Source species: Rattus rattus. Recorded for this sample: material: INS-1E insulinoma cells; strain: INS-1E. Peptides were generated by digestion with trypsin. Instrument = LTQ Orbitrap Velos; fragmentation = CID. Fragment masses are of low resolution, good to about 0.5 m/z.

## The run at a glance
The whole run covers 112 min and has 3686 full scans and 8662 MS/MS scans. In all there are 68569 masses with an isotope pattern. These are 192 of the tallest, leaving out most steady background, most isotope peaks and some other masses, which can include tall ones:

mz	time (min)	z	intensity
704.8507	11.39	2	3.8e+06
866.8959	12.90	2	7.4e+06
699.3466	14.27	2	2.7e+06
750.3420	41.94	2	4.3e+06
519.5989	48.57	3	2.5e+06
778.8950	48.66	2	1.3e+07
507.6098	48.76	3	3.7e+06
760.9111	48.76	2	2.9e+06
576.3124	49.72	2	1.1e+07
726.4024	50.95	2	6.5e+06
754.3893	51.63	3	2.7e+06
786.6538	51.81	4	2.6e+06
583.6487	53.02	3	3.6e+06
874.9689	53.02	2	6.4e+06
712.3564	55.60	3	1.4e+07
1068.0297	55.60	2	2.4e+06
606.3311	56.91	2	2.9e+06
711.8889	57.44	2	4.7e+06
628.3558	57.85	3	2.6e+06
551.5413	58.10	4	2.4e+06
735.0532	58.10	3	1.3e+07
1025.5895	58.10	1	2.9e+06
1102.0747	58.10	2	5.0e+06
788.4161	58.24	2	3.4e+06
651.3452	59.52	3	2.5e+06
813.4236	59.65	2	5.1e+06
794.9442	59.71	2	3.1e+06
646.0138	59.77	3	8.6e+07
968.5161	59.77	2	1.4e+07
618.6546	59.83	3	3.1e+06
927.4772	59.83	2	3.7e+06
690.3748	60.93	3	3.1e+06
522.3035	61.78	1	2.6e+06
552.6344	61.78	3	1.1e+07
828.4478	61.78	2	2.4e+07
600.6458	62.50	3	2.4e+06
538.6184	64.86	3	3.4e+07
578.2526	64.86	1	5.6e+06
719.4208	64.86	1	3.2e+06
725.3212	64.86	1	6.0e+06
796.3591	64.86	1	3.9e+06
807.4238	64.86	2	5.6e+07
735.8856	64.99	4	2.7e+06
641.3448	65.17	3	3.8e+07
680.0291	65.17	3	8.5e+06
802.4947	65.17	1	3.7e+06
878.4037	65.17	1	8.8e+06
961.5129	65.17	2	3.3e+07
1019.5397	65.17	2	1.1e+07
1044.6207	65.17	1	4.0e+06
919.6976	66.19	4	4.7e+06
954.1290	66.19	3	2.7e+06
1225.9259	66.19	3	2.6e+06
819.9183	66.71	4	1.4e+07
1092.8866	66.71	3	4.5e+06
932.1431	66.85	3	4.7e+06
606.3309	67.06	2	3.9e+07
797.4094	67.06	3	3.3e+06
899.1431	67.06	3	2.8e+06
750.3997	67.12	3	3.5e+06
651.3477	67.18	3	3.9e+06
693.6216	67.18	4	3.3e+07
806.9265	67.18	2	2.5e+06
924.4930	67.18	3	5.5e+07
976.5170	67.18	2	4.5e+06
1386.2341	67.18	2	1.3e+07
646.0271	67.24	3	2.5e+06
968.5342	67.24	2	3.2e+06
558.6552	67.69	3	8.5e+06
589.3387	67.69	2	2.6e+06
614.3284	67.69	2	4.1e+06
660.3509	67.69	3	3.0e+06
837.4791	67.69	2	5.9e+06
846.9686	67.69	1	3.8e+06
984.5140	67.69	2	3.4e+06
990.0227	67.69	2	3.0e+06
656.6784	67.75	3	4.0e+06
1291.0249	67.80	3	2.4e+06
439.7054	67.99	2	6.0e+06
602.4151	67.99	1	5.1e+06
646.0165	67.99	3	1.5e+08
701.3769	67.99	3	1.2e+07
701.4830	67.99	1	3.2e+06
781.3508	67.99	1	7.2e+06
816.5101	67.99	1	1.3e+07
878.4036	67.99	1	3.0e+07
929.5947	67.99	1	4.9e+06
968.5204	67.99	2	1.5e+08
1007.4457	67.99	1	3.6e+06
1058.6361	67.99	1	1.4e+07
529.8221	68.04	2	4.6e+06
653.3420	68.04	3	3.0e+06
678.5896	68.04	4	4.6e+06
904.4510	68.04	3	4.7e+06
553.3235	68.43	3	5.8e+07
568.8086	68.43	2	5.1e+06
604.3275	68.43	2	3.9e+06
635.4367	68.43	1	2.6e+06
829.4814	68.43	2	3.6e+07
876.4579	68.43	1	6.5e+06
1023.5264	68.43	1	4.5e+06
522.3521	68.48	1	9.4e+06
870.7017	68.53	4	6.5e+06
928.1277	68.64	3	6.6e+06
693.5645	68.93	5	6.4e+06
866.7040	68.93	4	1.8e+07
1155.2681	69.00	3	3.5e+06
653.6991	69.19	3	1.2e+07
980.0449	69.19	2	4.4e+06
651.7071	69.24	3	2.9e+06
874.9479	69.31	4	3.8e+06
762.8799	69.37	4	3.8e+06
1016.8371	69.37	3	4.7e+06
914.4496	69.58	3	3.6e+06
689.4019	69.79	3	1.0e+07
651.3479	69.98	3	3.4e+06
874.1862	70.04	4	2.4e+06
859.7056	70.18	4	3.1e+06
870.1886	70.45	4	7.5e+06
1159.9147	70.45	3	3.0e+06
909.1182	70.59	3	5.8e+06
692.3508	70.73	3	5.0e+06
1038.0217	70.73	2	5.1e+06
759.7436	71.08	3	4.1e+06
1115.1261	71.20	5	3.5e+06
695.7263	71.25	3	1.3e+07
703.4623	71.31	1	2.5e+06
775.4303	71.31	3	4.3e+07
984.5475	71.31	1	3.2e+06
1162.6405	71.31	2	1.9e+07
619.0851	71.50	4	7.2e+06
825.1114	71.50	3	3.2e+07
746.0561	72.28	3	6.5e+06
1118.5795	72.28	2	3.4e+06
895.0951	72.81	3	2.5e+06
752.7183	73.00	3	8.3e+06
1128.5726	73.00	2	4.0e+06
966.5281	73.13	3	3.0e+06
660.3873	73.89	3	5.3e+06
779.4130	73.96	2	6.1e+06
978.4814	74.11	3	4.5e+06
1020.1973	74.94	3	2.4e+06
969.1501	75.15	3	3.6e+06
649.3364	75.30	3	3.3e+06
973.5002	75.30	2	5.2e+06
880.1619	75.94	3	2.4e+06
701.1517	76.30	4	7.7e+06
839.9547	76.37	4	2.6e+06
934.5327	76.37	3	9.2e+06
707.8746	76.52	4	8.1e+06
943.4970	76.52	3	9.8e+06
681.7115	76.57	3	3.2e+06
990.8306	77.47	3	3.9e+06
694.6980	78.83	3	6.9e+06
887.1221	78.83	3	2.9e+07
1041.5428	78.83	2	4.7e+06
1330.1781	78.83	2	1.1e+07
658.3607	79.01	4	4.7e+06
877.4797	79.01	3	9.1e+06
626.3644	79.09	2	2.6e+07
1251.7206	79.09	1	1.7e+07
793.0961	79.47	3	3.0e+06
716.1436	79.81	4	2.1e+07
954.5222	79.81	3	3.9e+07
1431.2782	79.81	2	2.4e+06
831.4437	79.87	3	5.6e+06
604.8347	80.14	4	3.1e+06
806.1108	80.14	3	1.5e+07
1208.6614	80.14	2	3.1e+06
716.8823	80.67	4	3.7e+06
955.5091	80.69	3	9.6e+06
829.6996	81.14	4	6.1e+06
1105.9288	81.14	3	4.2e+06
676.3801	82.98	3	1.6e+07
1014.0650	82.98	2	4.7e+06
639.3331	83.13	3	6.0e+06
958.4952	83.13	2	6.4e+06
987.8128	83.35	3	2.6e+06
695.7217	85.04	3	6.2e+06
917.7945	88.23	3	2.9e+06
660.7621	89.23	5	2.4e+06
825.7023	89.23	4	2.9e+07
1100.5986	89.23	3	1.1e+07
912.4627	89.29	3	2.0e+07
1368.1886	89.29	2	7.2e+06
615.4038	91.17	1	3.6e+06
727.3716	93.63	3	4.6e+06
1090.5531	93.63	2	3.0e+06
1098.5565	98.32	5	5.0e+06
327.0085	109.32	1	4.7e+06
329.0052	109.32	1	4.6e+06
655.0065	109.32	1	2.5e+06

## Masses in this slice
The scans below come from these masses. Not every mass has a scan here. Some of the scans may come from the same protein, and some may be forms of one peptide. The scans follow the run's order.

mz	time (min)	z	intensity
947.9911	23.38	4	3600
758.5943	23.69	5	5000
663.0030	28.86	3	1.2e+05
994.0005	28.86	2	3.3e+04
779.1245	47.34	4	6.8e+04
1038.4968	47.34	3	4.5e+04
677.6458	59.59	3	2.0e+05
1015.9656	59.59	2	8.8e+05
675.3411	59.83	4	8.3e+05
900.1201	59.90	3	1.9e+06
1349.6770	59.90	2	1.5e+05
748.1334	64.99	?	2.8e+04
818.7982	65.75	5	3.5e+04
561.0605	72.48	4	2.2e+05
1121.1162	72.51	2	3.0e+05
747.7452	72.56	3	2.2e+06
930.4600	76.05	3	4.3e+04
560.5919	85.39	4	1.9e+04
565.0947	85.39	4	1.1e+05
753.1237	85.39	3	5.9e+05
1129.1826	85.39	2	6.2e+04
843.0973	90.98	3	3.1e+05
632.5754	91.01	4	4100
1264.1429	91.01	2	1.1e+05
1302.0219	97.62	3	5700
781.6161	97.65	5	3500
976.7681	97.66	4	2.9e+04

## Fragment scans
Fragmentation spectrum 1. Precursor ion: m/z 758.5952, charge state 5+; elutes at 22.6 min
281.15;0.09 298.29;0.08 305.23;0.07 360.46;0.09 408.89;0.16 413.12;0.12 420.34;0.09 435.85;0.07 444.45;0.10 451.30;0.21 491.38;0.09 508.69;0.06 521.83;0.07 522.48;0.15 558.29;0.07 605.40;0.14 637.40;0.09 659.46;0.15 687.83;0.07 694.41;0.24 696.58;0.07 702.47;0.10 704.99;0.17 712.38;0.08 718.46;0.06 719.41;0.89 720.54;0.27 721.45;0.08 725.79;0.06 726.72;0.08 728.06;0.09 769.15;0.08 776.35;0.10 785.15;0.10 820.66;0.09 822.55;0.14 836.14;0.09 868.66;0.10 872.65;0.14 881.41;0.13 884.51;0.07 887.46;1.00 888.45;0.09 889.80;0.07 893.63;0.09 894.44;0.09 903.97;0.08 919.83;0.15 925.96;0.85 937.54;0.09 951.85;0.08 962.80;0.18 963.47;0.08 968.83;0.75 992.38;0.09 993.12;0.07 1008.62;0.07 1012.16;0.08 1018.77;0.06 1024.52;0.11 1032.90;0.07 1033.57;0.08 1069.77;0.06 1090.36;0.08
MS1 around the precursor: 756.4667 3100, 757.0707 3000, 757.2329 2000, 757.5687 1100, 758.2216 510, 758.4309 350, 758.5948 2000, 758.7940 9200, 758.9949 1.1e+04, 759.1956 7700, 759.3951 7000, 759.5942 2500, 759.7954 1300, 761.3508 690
Assigned peaks: 451.30 (y1); 522.48 (y2); 637.40 (y3); 694.41 (y4); 822.55 (y6); 937.54 (y7); 1008.62 (y8); 785.15 (y10(2+)); 820.66 (y11(2+)); 884.51 (y12(2+)); 1024.52 (y22(3+)); 420.34 (b1); 491.38 (b2); 605.40 (b3); 719.41 (b4); 887.46 (b6); 951.85 (b19(3+)); 720.54 (b4 isotope); 888.45 (b6 isotope)
Top candidate: [+304.2054]-DANNPAENGDAK[+304.2054]TDQAQK[+304.2054]ADGAGDAK[+304.2054]
Match confidence: good
Other candidates: none
Source protein: Non-histone chromosomal protein HMG-17 (ENSRNOG00000068549, A0A8I6AC51, Rattus norvegicus)

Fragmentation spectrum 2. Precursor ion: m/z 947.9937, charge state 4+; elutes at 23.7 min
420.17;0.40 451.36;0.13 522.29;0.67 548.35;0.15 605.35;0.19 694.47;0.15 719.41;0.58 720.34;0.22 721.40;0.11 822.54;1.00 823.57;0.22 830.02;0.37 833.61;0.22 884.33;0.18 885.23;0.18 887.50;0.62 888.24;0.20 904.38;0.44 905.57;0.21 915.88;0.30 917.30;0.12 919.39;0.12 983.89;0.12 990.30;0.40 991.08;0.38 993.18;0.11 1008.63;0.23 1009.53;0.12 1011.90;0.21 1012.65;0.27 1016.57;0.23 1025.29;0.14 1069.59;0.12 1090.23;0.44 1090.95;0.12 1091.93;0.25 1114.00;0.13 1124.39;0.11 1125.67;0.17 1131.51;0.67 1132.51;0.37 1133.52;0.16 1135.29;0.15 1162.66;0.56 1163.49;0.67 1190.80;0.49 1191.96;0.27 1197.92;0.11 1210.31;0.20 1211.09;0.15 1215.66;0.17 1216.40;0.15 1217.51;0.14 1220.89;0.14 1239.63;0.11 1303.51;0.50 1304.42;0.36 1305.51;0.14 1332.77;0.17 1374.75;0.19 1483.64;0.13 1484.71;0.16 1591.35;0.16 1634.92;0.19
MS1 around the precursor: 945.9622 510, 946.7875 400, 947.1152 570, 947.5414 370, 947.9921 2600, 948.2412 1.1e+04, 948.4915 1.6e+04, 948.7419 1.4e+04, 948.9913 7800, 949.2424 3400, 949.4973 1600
Same neutral mass as scan 1, at another charge. Recurring here: scan 1's b3, b4, b6, y1, y2, y4, y6 and y8.
Assigned peaks: 451.36 (y1); 522.29 (y2); 694.47 (y4); 822.54 (y6); 1008.63 (y8); 830.02 (y16(3+)); 420.17 (b1); 605.35 (b3); 719.41 (b4); 887.50 (b6); 1016.57 (b7); 1011.90 (b14(2+)); 1484.71 (b20(2+)); 990.30 (b20(3+)); 1090.23 (b24(3+)); 720.34 (b4 isotope); 823.57 (y6 isotope); 1009.53 (y8 isotope)
Top candidate: [+304.2054]-DANNPAENGDAK[+304.2054]TDQAQK[+304.2054]ADGAGDAK[+304.2054]
Match confidence: firm
Other candidates: none
Source protein: Non-histone chromosomal protein HMG-17 (ENSRNOG00000068549, A0A8I6AC51, Rattus norvegicus)

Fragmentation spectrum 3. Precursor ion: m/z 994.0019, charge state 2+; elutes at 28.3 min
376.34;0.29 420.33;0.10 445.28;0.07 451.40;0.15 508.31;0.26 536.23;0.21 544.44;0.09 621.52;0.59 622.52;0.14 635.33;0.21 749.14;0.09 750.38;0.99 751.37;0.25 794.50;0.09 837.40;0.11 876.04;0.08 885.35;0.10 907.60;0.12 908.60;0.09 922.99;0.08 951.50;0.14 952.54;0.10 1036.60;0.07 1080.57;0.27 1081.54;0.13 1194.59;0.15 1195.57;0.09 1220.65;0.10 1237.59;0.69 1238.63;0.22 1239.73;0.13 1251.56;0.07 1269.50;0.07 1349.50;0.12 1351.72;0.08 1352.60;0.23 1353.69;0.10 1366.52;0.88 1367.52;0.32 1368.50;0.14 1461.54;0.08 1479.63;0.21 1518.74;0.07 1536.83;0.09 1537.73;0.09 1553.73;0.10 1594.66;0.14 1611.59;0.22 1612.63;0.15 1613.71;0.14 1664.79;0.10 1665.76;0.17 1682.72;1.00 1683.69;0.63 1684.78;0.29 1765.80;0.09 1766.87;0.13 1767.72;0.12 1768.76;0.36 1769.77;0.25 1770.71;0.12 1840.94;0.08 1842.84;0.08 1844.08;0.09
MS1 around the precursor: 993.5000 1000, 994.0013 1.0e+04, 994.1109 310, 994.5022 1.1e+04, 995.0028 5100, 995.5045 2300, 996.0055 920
Assigned peaks: 451.40 (y1); 621.52 (y3); 907.60 (y6); 1036.60 (y7); 1237.59 (y9); 1352.60 (y10); 1611.59 (y12); 376.34 (b1); 536.23 (b2); 635.33 (b3); 750.38 (b4); 837.40 (b5); 951.50 (b6); 1080.57 (b7); 1194.59 (b8); 1251.56 (b9); 1366.52 (b10); 1479.63 (b11); 445.28 (y6-H2O(2+)); 1220.65 (y9-NH3); 1594.66 (y12-NH3); 1349.50 (b10-NH3); 1461.54 (b11-H2O); 1518.74 (b12-H2O); 508.31 (y2 or a2); 622.52 (y3 isotope); 751.37 (b4 isotope); 908.60 (y6 isotope); 952.54 (b6 isotope); 1081.54 (b7 isotope); 1195.57 (b8 isotope); 1238.63 (y9 isotope); 1353.69 (y10 isotope); 1367.52 (b10 isotope); 1612.63 (y12 isotope)
Top candidate: [+304.2054]-AC[+57.0215]VDSNENGDLGK[+304.2054]
Match confidence: firm
Other candidates: none
Source protein: Tripeptidyl-peptidase 2 (Tpp2, Q64560, Rattus norvegicus)

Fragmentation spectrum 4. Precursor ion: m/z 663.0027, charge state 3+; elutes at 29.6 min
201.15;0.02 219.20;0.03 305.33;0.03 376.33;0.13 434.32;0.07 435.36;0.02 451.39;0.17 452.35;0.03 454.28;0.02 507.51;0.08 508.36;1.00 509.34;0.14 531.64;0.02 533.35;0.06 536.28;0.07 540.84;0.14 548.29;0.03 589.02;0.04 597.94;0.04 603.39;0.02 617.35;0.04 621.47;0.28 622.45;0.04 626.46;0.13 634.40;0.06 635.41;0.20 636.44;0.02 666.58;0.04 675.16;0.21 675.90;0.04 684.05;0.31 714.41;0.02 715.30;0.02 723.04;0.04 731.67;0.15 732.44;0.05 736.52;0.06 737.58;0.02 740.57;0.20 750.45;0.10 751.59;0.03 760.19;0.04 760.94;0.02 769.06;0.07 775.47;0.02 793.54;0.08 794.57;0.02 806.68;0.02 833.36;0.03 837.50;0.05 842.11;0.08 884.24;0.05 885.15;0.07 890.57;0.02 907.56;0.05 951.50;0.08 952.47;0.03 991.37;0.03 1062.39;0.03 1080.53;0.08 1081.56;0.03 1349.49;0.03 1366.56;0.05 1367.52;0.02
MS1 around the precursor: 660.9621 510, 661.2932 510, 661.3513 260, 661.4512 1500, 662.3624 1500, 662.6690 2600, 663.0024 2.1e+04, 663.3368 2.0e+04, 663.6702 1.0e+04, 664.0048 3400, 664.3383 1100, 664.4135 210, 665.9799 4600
Same neutral mass as scan 3, in a different charge state. The peaks in common include that scan's b4, b5, b6, b7, b10, y1, y3 and y6.
Assigned peaks: 451.39 (y1); 508.36 (y2); 621.47 (y3); 736.52 (y4); 793.54 (y5); 907.56 (y6); 454.28 (y6(2+)); 376.33 (b1); 536.28 (b2); 635.41 (b3); 750.45 (b4); 837.50 (b5); 951.50 (b6); 1080.53 (b7); 540.84 (b7(2+)); 597.94 (b8(2+)); 626.46 (b9(2+)); 1366.56 (b10); 684.05 (b10(2+)); 740.57 (b11(2+)); 769.06 (b12(2+)); 434.32 (y1-NH3); 775.47 (y5-H2O); 589.02 (b8-H2O(2+)); 675.16 (b10-H2O(2+)); 731.67 (b11-H2O(2+)); 435.36 (y1-NH3 isotope); 452.35 (y1 isotope); 509.34 (y2 isotope); 622.45 (y3 isotope); 636.44 (b3 isotope); 737.58 (y4 isotope); 751.59 (b4 isotope); 794.57 (y5 isotope); 952.47 (b6 isotope); 1081.56 (b7 isotope); 1367.52 (b10 isotope)
Top candidate: [+304.2054]-AC[+57.0215]VDSNENGDLGK[+304.2054]
Match confidence: firm
Other candidates: none
Source protein: Tripeptidyl-peptidase 2 (Tpp2, Q64560, Rattus norvegicus)

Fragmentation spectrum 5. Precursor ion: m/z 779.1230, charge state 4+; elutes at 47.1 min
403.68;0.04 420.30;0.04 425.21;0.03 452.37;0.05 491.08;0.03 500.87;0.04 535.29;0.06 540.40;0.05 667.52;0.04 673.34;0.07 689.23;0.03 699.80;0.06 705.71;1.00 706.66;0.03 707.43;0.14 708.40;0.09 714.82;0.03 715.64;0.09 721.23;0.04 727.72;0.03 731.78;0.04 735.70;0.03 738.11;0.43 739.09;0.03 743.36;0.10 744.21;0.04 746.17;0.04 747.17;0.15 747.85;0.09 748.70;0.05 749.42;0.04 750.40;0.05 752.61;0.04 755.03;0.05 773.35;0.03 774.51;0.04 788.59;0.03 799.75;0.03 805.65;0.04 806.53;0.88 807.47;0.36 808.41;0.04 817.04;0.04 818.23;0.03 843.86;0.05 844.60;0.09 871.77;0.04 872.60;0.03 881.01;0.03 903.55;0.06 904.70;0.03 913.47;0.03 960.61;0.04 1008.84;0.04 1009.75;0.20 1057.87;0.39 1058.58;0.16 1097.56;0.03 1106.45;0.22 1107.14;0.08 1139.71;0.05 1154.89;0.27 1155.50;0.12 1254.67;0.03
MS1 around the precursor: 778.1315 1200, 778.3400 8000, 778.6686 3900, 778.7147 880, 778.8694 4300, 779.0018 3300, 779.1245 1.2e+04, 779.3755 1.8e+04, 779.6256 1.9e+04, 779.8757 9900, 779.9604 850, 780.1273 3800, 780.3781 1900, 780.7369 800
Assigned peaks: 1057.87 (y18(2+)); 705.71 (y18(3+)); 1106.45 (y19(2+)); 738.11 (y19(3+)); 1154.89 (y20(2+)); 420.30 (b1); 707.43 (b4); 806.53 (b5); 903.55 (b6); 807.47 (b5 isotope); 904.70 (b6 isotope)
Top candidate: [+304.2054]-DATDVPPPPC[+57.0215]QTPAGPETEEEPYRR
Match confidence: good
Other candidates: none
Source protein: Metaxin-1 (Mtx1, A0A0G2JU49, Rattus norvegicus)

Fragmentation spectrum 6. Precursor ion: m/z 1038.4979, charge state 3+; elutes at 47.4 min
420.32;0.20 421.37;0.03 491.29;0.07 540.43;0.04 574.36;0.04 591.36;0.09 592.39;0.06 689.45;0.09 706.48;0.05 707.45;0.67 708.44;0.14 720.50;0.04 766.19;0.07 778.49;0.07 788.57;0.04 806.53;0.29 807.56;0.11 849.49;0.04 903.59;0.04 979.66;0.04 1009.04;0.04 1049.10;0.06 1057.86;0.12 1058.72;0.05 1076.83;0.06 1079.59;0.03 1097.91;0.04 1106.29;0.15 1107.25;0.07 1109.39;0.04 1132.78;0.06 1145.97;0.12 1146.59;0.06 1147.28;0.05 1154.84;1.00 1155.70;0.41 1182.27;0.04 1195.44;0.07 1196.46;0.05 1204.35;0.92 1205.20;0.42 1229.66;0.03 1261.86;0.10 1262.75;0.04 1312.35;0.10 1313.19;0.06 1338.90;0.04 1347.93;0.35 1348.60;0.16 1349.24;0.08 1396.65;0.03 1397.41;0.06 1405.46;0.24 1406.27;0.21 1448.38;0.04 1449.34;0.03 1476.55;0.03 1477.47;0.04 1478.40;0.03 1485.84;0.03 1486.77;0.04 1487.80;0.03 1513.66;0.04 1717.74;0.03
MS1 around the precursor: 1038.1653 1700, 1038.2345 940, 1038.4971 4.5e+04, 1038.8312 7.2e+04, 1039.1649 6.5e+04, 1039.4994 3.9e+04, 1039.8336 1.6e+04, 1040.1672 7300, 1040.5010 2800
Same neutral mass as scan 5, in a different charge state and at about the same time. Recurring here: that scan's b1, b4, b5, b6, y18(2+), y19(2+) and y20(2+).
Assigned peaks: 591.36 (y4); 720.50 (y5); 849.49 (y6); 766.19 (y13(2+)); 1057.86 (y18(2+)); 1106.29 (y19(2+)); 1154.84 (y20(2+)); 1204.35 (y21(2+)); 1261.86 (y22(2+)); 1312.35 (y23(2+)); 1347.93 (y24(2+)); 420.32 (b1); 491.29 (b2); 707.45 (b4); 806.53 (b5); 903.59 (b6); 689.45 (b4-H2O); 788.57 (b5-H2O); 778.49 (a5); 1145.97 (y20-H2O(2+) or y20-NH3(2+)); 421.37 (b1 isotope); 708.44 (b4 isotope); 807.56 (b5 isotope)
Top candidate: [+304.2054]-DATDVPPPPC[+57.0215]QTPAGPETEEEPYRR
Match confidence: firm
Other candidates: none
Source protein: Metaxin-1 (Mtx1, A0A0G2JU49, Rattus norvegicus)

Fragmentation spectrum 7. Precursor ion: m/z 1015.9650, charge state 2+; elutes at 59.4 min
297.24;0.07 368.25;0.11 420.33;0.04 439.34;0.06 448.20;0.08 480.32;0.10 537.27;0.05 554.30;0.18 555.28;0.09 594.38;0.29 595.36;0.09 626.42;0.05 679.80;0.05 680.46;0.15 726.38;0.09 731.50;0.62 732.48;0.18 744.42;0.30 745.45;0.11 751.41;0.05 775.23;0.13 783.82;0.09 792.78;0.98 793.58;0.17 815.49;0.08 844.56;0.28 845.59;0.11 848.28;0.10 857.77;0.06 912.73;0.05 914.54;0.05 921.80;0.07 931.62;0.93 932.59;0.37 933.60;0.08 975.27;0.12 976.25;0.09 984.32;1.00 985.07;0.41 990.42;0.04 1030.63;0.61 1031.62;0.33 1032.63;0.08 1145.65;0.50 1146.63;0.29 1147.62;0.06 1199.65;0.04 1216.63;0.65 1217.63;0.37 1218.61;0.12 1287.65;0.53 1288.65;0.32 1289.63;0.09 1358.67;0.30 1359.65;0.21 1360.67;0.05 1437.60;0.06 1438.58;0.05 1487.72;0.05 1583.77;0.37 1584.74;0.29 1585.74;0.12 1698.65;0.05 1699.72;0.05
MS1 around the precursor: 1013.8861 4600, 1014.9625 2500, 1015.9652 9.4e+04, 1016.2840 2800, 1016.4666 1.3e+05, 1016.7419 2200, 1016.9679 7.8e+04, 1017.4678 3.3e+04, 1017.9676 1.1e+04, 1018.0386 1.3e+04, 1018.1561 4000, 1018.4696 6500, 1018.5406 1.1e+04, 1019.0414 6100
Assigned peaks: 480.32 (y4); 594.38 (y5); 731.50 (y6); 844.56 (y7); 931.62 (y8); 1030.63 (y9); 1145.65 (y10); 1216.63 (y11); 1287.65 (y12); 1358.67 (y13); 679.80 (y13(2+)); 1583.77 (y15); 792.78 (y15(2+)); 921.80 (y17(2+)); 448.20 (b3); 744.42 (b6); 815.49 (b7); 1437.60 (b13); 1698.65 (b15); 914.54 (y8-NH3); 1199.65 (y11-NH3); 848.28 (y16-H2O(2+)); 912.73 (y17-H2O(2+)); 726.38 (b6-H2O); 420.33 (a3); 595.36 (y5 isotope); 732.48 (y6 isotope); 745.45 (b6 isotope); 845.59 (y7 isotope); 932.59 (y8 isotope); 1031.62 (y9 isotope); 1146.63 (y10 isotope); 1217.63 (y11 isotope); 1288.65 (y12 isotope); 1359.65 (y13 isotope); 1438.58 (b13 isotope); 1584.74 (y15 isotope); 1699.72 (b15 isotope)
Top candidate: [+42.0106]-M[+15.9949]EEPQAAADVSLHNFSAR
Match confidence: firm
Other candidates: none
Source protein: RCG44200, isoform CRA_a (rCG_44200, A6J7G3, Rattus norvegicus)

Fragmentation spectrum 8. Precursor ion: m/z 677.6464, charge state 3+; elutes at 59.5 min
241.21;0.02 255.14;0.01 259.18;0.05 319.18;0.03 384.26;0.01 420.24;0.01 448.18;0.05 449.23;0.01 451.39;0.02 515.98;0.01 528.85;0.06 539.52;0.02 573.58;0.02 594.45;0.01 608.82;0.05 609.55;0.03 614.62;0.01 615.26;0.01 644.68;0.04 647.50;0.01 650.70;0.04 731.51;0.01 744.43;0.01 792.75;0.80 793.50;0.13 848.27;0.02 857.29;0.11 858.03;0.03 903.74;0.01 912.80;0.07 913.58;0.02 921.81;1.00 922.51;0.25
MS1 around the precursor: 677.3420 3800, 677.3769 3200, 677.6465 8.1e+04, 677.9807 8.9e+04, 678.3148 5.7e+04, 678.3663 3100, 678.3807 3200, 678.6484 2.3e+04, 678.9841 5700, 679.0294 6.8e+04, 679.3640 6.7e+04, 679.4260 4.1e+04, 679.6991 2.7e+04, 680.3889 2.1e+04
The same neutral mass as scan 7, at another charge and at about the same time. Recurring here: scan 7's b3, y15(2+) and y17(2+).
Assigned peaks: 644.68 (y12(2+)); 792.75 (y15(2+)); 528.85 (y15(3+)); 857.29 (y16(2+)); 921.81 (y17(2+)); 319.18 (b2); 448.18 (b3); 650.70 (b12(2+)); 449.23 (b3 isotope)
Top candidate: [+42.0106]-M[+15.9949]EEPQAAADVSLHNFSAR
Match confidence: firm
Other candidates: none
Source protein: RCG44200, isoform CRA_a (rCG_44200, A6J7G3, Rattus norvegicus)

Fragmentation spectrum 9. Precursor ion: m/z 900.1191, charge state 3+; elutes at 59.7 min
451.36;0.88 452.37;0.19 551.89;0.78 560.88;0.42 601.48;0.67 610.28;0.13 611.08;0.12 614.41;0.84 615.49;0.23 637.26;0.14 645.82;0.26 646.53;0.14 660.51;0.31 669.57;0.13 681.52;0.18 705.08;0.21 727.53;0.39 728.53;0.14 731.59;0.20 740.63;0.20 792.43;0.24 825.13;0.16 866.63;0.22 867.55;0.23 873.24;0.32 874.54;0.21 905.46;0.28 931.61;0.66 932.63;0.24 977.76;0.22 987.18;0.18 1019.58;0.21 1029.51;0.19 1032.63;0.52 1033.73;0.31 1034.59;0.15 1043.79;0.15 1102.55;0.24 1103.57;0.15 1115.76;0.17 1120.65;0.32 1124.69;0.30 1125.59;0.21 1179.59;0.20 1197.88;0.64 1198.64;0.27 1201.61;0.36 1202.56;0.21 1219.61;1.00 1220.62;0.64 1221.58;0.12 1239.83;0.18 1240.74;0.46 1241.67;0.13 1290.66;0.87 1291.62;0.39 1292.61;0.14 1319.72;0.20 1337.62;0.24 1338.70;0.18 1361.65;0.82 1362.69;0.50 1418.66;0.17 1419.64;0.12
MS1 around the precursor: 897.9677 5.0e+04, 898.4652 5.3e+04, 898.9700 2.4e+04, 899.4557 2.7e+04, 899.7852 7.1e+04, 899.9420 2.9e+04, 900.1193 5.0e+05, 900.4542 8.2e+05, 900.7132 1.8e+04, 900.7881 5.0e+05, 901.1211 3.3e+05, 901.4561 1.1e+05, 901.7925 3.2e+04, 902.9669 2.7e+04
Assigned peaks: 451.36 (y1); 614.41 (y2); 727.53 (y3); 874.54 (y4); 931.61 (y5); 1032.63 (y6); 1179.59 (y7); 1337.62 (y9); 669.57 (y9(2+)); 705.08 (y10(2+)); 740.63 (y11(2+)); 792.43 (b5); 905.46 (b6); 1019.58 (b7); 1120.65 (b8); 1219.61 (b9); 1290.66 (b10); 645.82 (b10(2+)); 1361.65 (b11); 681.52 (b11(2+)); 1418.66 (b12); 1319.72 (y9-H2O); 731.59 (y11-H2O(2+)); 1102.55 (b8-H2O); 1201.61 (b9-H2O); 825.13 (b14-H2O(2+)); 1115.76 (b19-H2O(2+)); 1124.69 (b19(2+) or y18-H2O(2+)); 452.37 (y1 isotope); 615.49 (y2 isotope); 728.53 (y3 isotope); 932.63 (y5 isotope); 1033.73 (y6 isotope); 1202.56 (b9-H2O isotope); 1220.62 (b9 isotope); 1291.62 (b10 isotope); 1338.70 (y9 isotope); 1362.69 (b11 isotope); 1419.64 (b12 isotope)
Top candidate: [+304.2054]-GAEDDLNTVAAGTM[+15.9949]TGM[+15.9949]LYK[+304.2054]
Match confidence: firm
Other candidates: none
Source protein: Mitochondrial import inner membrane translocase subunit TIM23 (Timm23-ps8, A0A8I6AW24, Rattus norvegicus)

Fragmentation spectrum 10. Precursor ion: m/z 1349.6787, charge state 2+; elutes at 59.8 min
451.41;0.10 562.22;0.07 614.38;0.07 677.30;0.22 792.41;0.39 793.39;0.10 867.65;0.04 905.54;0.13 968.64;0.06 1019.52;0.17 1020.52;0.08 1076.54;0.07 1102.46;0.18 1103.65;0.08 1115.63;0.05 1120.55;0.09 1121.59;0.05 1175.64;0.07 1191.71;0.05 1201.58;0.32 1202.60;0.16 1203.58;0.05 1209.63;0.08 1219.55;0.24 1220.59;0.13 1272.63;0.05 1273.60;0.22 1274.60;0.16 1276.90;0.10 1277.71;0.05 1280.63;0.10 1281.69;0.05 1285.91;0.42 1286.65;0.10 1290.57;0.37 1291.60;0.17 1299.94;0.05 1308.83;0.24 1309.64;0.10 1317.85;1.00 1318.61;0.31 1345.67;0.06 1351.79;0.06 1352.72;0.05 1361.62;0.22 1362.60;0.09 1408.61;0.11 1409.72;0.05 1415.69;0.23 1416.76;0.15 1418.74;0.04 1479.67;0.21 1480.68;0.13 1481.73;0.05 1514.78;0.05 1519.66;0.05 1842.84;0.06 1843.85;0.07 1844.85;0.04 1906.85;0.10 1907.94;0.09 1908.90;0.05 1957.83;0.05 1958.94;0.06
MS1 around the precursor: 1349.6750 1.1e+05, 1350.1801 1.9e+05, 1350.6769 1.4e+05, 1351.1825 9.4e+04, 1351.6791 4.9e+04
Same neutral mass as scan 9, at another charge and at about the same time. Recurring here: scan 9's b7, b8, b9, b10, b11, b12, y1 and y2.
Assigned peaks: 451.41 (y1); 614.38 (y2); 1280.63 (y8); 1408.61 (y10); 1479.67 (y11); 1906.85 (y15); 562.22 (b3); 677.30 (b4); 792.41 (b5); 905.54 (b6); 1019.52 (b7); 1120.55 (b8); 1219.55 (b9); 1290.57 (b10); 1361.62 (b11); 1418.74 (b12); 1519.66 (b13); 1102.46 (b8-H2O); 1201.58 (b9-H2O); 1272.63 (b10-H2O); 1273.60 (b10-NH3); 1191.71 (a9); 793.39 (b5 isotope); 1020.52 (b7 isotope); 1103.65 (b8-H2O isotope); 1121.59 (b8 isotope); 1220.59 (b9 isotope); 1274.60 (b10-NH3 isotope); 1281.69 (y8 isotope); 1291.60 (b10 isotope); 1362.60 (b11 isotope); 1409.72 (y10 isotope); 1480.68 (y11 isotope); 1907.94 (y15 isotope)
Top candidate: [+304.2054]-GAEDDLNTVAAGTM[+15.9949]TGM[+15.9949]LYK[+304.2054]
Match confidence: firm
Other candidates: none
Source protein: Mitochondrial import inner membrane translocase subunit TIM23 (Timm23-ps8, A0A8I6AW24, Rattus norvegicus)

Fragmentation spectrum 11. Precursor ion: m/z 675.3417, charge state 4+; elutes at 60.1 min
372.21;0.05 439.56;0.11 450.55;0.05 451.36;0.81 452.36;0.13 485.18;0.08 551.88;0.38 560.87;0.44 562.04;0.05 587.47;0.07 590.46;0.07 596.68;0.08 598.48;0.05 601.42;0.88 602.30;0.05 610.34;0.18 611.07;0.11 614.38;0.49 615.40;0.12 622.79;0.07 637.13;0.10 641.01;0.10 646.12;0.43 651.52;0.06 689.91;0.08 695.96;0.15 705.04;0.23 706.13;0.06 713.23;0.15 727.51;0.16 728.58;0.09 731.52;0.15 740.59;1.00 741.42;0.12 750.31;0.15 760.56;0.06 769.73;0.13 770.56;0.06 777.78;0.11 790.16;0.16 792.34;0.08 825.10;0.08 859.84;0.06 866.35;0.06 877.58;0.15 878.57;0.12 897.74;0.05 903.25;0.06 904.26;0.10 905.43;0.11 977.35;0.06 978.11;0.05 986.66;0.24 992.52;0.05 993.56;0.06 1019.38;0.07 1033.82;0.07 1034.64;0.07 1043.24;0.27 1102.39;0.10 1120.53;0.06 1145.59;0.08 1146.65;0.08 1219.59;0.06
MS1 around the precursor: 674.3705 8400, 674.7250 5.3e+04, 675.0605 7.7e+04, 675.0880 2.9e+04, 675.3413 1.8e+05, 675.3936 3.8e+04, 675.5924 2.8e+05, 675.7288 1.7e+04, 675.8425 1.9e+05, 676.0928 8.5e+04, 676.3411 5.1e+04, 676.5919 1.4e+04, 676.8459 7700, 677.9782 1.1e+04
The same neutral mass as scan 9, in a different charge state and at about the same time. The peaks in common include that scan's b8, b9, b10(2+), y1, y2, y3, y10(2+) and y11(2+).
Assigned peaks: 451.36 (y1); 614.38 (y2); 727.51 (y3); 590.46 (y7(2+)); 641.01 (y8(2+)); 705.04 (y10(2+)); 740.59 (y11(2+)); 790.16 (y12(2+)); 897.74 (y14(2+)); 792.34 (b5); 905.43 (b6); 1019.38 (b7); 1120.53 (b8); 560.87 (b8(2+)); 1219.59 (b9); 646.12 (b10(2+)); 760.56 (b13(2+)); 986.66 (b17(2+)); 1043.24 (b18(2+)); 731.52 (y11-H2O(2+)); 637.13 (b10-H2O(2+)); 825.10 (b14-H2O(2+)); 452.36 (y1 isotope); 615.40 (y2 isotope); 728.58 (y3 isotope)
Top candidate: [+304.2054]-GAEDDLNTVAAGTM[+15.9949]TGM[+15.9949]LYK[+304.2054]
Match confidence: firm
Other candidates: none
Source protein: Mitochondrial import inner membrane translocase subunit TIM23 (Timm23-ps8, A0A8I6AW24, Rattus norvegicus)

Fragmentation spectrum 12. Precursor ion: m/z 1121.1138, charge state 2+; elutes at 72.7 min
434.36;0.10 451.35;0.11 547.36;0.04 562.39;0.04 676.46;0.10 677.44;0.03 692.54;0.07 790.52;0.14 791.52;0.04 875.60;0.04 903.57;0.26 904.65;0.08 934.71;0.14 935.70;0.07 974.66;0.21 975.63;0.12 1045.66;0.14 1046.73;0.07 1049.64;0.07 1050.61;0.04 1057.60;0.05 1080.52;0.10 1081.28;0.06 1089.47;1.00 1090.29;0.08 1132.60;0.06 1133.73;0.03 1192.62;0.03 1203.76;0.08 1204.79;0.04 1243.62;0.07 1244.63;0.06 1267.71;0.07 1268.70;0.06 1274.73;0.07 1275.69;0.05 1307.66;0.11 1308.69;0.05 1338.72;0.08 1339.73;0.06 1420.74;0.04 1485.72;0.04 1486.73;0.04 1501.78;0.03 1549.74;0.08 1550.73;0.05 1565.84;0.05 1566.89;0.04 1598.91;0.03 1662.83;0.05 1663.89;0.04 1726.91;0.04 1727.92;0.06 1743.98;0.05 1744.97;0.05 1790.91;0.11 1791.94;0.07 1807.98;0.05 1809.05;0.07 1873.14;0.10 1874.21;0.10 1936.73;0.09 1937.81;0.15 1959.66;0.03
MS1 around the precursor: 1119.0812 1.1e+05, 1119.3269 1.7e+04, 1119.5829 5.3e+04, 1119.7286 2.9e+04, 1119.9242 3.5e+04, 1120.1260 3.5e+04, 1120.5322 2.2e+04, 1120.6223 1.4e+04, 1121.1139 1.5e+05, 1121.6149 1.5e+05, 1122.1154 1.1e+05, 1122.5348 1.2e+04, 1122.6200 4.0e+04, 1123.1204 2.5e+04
Assigned peaks: 451.35 (y1); 692.54 (y3); 934.71 (y5); 1049.64 (y6); 1267.71 (y8); 1338.72 (y9); 1565.84 (y11); 1807.98 (y13); 434.36 (b1); 547.36 (b2); 676.46 (b3); 790.52 (b4); 903.57 (b5); 974.66 (b6); 1045.66 (b7); 1192.62 (b8); 1307.66 (b9); 1420.74 (b10); 1549.74 (b11); 1662.83 (b12); 1790.91 (b13); 562.39 (y2-NH3); 875.60 (a5); 677.44 (b3 isotope); 791.52 (b4 isotope); 935.70 (y5 isotope); 975.63 (b6 isotope); 1046.73 (b7 isotope); 1050.61 (y6 isotope); 1268.70 (y8 isotope); 1308.69 (b9 isotope); 1339.73 (y9 isotope); 1550.73 (b11 isotope); 1566.89 (y11 isotope); 1663.89 (b12 isotope); 1791.94 (b13 isotope)
Top candidate: [+304.2054]-ELENLAAM[+15.9949]DLELQK[+304.2054]
Match confidence: firm
Other candidates: none
Source protein: Secretogranin-1 (Chgb, O35314, Rattus norvegicus)

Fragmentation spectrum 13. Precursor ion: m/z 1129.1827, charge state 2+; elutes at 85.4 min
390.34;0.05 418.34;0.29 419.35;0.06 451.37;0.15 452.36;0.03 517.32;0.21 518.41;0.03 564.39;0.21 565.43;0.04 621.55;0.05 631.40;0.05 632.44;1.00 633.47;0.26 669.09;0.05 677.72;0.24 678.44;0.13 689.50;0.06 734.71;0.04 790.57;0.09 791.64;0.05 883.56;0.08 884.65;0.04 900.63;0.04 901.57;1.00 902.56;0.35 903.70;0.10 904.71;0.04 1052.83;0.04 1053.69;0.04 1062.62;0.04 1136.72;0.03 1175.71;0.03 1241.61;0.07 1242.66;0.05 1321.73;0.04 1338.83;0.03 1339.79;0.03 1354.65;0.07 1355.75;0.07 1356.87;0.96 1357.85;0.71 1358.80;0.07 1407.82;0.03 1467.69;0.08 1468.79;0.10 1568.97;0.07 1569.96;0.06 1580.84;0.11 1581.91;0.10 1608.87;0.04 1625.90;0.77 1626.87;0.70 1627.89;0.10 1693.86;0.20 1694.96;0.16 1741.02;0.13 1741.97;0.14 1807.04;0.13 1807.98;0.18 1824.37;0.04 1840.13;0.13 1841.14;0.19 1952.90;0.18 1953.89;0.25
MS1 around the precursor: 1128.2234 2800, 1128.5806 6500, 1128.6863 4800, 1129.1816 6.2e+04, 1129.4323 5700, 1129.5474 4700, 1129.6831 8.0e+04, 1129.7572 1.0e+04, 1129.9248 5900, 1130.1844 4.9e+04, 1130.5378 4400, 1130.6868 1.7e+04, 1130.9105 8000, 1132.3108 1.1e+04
Assigned peaks: 451.37 (y1); 564.39 (y2); 790.57 (y4); 903.70 (y5); 1356.87 (y9); 1568.97 (y11); 1625.90 (y12); 1741.02 (y13); 1840.13 (y14); 418.34 (b1); 517.32 (b2); 632.44 (b3); 689.50 (b4); 901.57 (b6); 1241.61 (b9); 1354.65 (b10); 1467.69 (b11); 1580.84 (b12); 1693.86 (b13); 1807.04 (b14); 1338.83 (y9-H2O); 1608.87 (y12-NH3); 883.56 (b6-H2O); 390.34 (a1); 419.35 (b1 isotope); 452.36 (y1 isotope); 518.41 (b2 isotope); 565.43 (y2 isotope); 633.47 (b3 isotope); 791.64 (y4 isotope); 884.65 (b6-H2O isotope); 902.56 (b6 isotope); 904.71 (y5 isotope); 1242.66 (b9 isotope); 1355.75 (b10 isotope); 1357.85 (y9 isotope); 1569.96 (y11 isotope); 1581.91 (b12 isotope); 1626.87 (y12 isotope); 1694.96 (b13 isotope); 1741.97 (y13 isotope)
Top candidate: [+304.2054]-IVDGPDPENIILILK[+304.2054]
Match confidence: firm
Other candidates: none
Source protein: DnaJ heat shock protein family (Hsp40) member C13 (Dnajc13, A0A8I6AFJ7, Rattus norvegicus)

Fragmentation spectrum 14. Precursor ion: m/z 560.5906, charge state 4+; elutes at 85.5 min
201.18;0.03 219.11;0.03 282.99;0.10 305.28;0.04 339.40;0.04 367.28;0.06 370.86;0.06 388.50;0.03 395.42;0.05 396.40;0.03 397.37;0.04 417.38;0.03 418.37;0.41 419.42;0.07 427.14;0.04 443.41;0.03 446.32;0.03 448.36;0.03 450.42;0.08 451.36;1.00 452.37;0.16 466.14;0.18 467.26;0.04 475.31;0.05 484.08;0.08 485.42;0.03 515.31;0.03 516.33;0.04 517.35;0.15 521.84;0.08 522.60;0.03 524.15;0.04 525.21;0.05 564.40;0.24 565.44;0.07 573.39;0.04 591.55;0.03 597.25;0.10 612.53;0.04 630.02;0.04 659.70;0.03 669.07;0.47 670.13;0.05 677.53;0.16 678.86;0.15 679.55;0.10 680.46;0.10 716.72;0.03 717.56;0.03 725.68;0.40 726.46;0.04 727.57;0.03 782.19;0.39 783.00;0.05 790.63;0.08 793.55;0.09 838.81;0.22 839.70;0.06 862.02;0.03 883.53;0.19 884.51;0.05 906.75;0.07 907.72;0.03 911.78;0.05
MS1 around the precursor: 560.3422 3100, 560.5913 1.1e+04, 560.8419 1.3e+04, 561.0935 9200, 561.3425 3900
Compared with scan 13, the neutral mass is about 18.02 Da lighter. The peaks in common include that scan's b1, b2, y1, y2 and y4. Moved by the same mass: that scan's b6 to 883.53.
Assigned peaks: 451.36 (y1); 564.40 (y2); 282.99 (y2(2+)); 677.53 (y3); 790.63 (y4); 678.86 (y9(2+)); 862.02 (y13(2+)); 418.37 (b1); 517.35 (b2); 883.53 (b6); 669.07 (b10(2+)); 725.68 (b11(2+)); 782.19 (b12(2+)); 838.81 (b13(2+)); 419.42 (b1 isotope); 452.37 (y1 isotope); 565.44 (y2 isotope); 884.51 (b6 isotope)
Top candidate: [+304.2054]-IVDGPD[-18.0106]PENIILILK[+304.2054]
Match confidence: tentative
Other candidates: [+304.2054]-IVD[-18.0106]GPDPENIILILK[+304.2054] [speculative]
The fragments leave the site open.
Source protein: DnaJ heat shock protein family (Hsp40) member C13 (Dnajc13, A0A8I6AFJ7, Rattus norvegicus)

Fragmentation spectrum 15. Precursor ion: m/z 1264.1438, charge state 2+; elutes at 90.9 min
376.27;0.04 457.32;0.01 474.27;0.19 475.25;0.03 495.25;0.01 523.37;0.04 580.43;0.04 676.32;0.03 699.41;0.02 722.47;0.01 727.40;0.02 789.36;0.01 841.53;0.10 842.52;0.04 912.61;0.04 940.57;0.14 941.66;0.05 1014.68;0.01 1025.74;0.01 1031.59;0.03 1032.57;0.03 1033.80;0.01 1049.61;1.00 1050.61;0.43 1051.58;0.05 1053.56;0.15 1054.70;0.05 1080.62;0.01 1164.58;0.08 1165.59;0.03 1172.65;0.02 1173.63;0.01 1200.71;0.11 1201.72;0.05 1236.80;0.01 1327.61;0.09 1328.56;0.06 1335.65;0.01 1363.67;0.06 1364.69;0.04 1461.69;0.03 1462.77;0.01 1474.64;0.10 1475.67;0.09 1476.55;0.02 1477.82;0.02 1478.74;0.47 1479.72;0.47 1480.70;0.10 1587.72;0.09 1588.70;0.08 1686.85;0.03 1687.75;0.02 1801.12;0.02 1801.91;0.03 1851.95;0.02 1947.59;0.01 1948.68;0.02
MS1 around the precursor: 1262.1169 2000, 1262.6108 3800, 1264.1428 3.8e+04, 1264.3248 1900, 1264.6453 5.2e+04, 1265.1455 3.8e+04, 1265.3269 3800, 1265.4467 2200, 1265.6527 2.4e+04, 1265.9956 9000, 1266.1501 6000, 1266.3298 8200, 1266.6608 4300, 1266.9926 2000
Assigned peaks: 474.27 (y4); 676.32 (y6); 789.36 (y7); 1049.61 (y9); 1164.58 (y10); 1327.61 (y11); 1474.64 (y12); 1587.72 (y13); 1686.85 (y14); 376.27 (b1); 523.37 (b2); 580.43 (b3); 727.40 (b4); 841.53 (b5); 940.57 (b6); 1053.56 (b7); 1200.71 (b8); 1363.67 (b9); 1478.74 (b10); 1851.95 (b13); 1031.59 (y9-H2O); 1461.69 (b10-NH3); 699.41 (a4); 912.61 (a6); 1172.65 (a8); 475.25 (y4 isotope); 842.52 (b5 isotope); 941.66 (b6 isotope); 1050.61 (y9 isotope); 1054.70 (b7 isotope); 1165.59 (y10 isotope); 1201.72 (b8 isotope); 1328.56 (y11 isotope); 1364.69 (b9 isotope); 1462.77 (b10-NH3 isotope); 1475.67 (y12 isotope); 1479.72 (b10 isotope); 1588.70 (y13 isotope); 1687.75 (y14 isotope)
Top candidate: [+304.2054]-AFGFNVLFYDPYLSDGIER
Match confidence: firm
Other candidates: none
Source protein: C-terminal-binding protein 1 (Ctbp1, Q9Z2F5, Rattus norvegicus)

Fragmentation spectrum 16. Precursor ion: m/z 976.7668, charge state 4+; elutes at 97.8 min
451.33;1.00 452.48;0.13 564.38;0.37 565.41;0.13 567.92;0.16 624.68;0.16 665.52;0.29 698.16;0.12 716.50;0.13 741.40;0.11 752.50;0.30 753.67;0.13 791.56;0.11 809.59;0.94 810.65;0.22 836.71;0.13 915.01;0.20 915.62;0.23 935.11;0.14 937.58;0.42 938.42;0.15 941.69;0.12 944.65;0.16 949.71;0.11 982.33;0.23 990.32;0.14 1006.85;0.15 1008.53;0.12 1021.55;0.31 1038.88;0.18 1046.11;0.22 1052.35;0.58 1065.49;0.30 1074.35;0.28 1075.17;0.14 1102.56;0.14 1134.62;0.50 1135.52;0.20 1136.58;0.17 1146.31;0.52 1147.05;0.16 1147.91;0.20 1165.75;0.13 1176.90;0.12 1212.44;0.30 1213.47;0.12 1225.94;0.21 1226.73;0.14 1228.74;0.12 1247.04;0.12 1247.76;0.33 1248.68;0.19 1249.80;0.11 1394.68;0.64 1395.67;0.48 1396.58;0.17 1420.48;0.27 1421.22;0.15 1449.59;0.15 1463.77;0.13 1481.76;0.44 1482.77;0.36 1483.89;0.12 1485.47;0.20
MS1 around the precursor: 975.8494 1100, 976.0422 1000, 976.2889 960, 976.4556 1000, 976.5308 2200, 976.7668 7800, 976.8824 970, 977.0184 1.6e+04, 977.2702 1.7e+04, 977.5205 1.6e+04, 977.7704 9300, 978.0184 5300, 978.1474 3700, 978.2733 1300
Assigned peaks: 451.33 (y1); 564.38 (y2); 665.52 (y3); 752.50 (y4); 809.59 (y5); 937.58 (y6); 1008.53 (y7); 1065.49 (y8); 915.01 (y15(2+)); 1212.44 (y21(2+)); 1021.55 (b7); 1134.62 (b8); 1247.76 (b9); 1394.68 (b10); 1481.76 (b11); 982.33 (b16(2+)); 1038.88 (b17(2+)); 1074.35 (b18(2+)); 1147.91 (b19(2+)); 1225.94 (b21(2+)); 1420.48 (b24(2+)); 1463.77 (b11-H2O); 452.48 (y1 isotope); 565.41 (y2 isotope); 753.67 (y4 isotope); 810.65 (y5 isotope); 938.42 (y6 isotope); 1135.52 (b8 isotope); 1248.68 (b9 isotope); 1395.67 (b10 isotope); 1482.77 (b11 isotope)
Top candidate: [+304.2054]-ATGEDENILFSPLSIALAM[+15.9949]GVM[+15.9949]ELGAQGSTLK[+304.2054]
Match confidence: good
Other candidates: none
Source protein: Neuroserpin (Serpini1, Q9JLD2, Rattus norvegicus)

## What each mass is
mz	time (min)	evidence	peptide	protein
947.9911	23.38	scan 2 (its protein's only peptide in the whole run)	[+304.2054]-DANNPAENGDAK[+304.2054]TDQAQK[+304.2054]ADGAGDAK[+304.2054]	Non-histone chromosomal protein HMG-17 (A0A8I6AC51) (rests on one peptide)
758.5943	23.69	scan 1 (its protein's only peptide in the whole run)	[+304.2054]-DANNPAENGDAK[+304.2054]TDQAQK[+304.2054]ADGAGDAK[+304.2054]	Non-histone chromosomal protein HMG-17 (A0A8I6AC51) (rests on one peptide)
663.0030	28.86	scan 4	[+304.2054]-AC[+57.0215]VDSNENGDLGK[+304.2054]	Tpp2
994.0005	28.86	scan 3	[+304.2054]-AC[+57.0215]VDSNENGDLGK[+304.2054]	Tpp2
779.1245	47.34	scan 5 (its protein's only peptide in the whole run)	[+304.2054]-DATDVPPPPC[+57.0215]QTPAGPETEEEPYRR	Mtx1 (rests on one peptide)
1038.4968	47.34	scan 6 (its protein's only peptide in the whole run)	[+304.2054]-DATDVPPPPC[+57.0215]QTPAGPETEEEPYRR	Mtx1 (rests on one peptide)
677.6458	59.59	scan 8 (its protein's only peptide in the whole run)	[+42.0106]-M[+15.9949]EEPQAAADVSLHNFSAR	RCG44200, isoform CRA_a (A6J7G3) (rests on one peptide)
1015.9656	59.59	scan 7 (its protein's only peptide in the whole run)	[+42.0106]-M[+15.9949]EEPQAAADVSLHNFSAR	RCG44200, isoform CRA_a (A6J7G3) (rests on one peptide)
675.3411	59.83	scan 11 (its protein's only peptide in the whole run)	[+304.2054]-GAEDDLNTVAAGTM[+15.9949]TGM[+15.9949]LYK[+304.2054]	Timm23-ps8 (rests on one peptide)
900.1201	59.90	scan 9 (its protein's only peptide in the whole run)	[+304.2054]-GAEDDLNTVAAGTM[+15.9949]TGM[+15.9949]LYK[+304.2054]	Timm23-ps8 (rests on one peptide)
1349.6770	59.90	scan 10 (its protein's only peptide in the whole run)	[+304.2054]-GAEDDLNTVAAGTM[+15.9949]TGM[+15.9949]LYK[+304.2054]	Timm23-ps8 (rests on one peptide)
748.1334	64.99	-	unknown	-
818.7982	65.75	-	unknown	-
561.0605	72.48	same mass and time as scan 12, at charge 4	[+304.2054]-ELENLAAM[+15.9949]DLELQK[+304.2054]	Chgb
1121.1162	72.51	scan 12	[+304.2054]-ELENLAAM[+15.9949]DLELQK[+304.2054]	Chgb
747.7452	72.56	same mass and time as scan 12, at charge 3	[+304.2054]-ELENLAAM[+15.9949]DLELQK[+304.2054]	Chgb
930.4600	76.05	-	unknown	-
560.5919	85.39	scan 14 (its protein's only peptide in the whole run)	[+304.2054]-IVDGPD[-18.0106]PENIILILK[+304.2054] (site uncertain)	Dnajc13 (rests on one peptide)
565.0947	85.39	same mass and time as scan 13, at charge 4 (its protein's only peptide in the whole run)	[+304.2054]-IVDGPDPENIILILK[+304.2054]	Dnajc13 (rests on one peptide)
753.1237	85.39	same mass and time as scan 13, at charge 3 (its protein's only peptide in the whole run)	[+304.2054]-IVDGPDPENIILILK[+304.2054]	Dnajc13 (rests on one peptide)
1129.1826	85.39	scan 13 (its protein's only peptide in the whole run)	[+304.2054]-IVDGPDPENIILILK[+304.2054]	Dnajc13 (rests on one peptide)
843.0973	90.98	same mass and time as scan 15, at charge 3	[+304.2054]-AFGFNVLFYDPYLSDGIER	Ctbp1
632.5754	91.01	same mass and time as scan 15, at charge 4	[+304.2054]-AFGFNVLFYDPYLSDGIER	Ctbp1
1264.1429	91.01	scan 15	[+304.2054]-AFGFNVLFYDPYLSDGIER	Ctbp1
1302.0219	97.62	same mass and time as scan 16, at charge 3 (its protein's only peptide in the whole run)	[+304.2054]-ATGEDENILFSPLSIALAM[+15.9949]GVM[+15.9949]ELGAQGSTLK[+304.2054]	Serpini1 (rests on one peptide)
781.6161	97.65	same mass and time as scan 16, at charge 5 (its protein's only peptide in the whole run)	[+304.2054]-ATGEDENILFSPLSIALAM[+15.9949]GVM[+15.9949]ELGAQGSTLK[+304.2054]	Serpini1 (rests on one peptide)
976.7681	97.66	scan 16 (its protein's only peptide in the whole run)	[+304.2054]-ATGEDENILFSPLSIALAM[+15.9949]GVM[+15.9949]ELGAQGSTLK[+304.2054]	Serpini1 (rests on one peptide)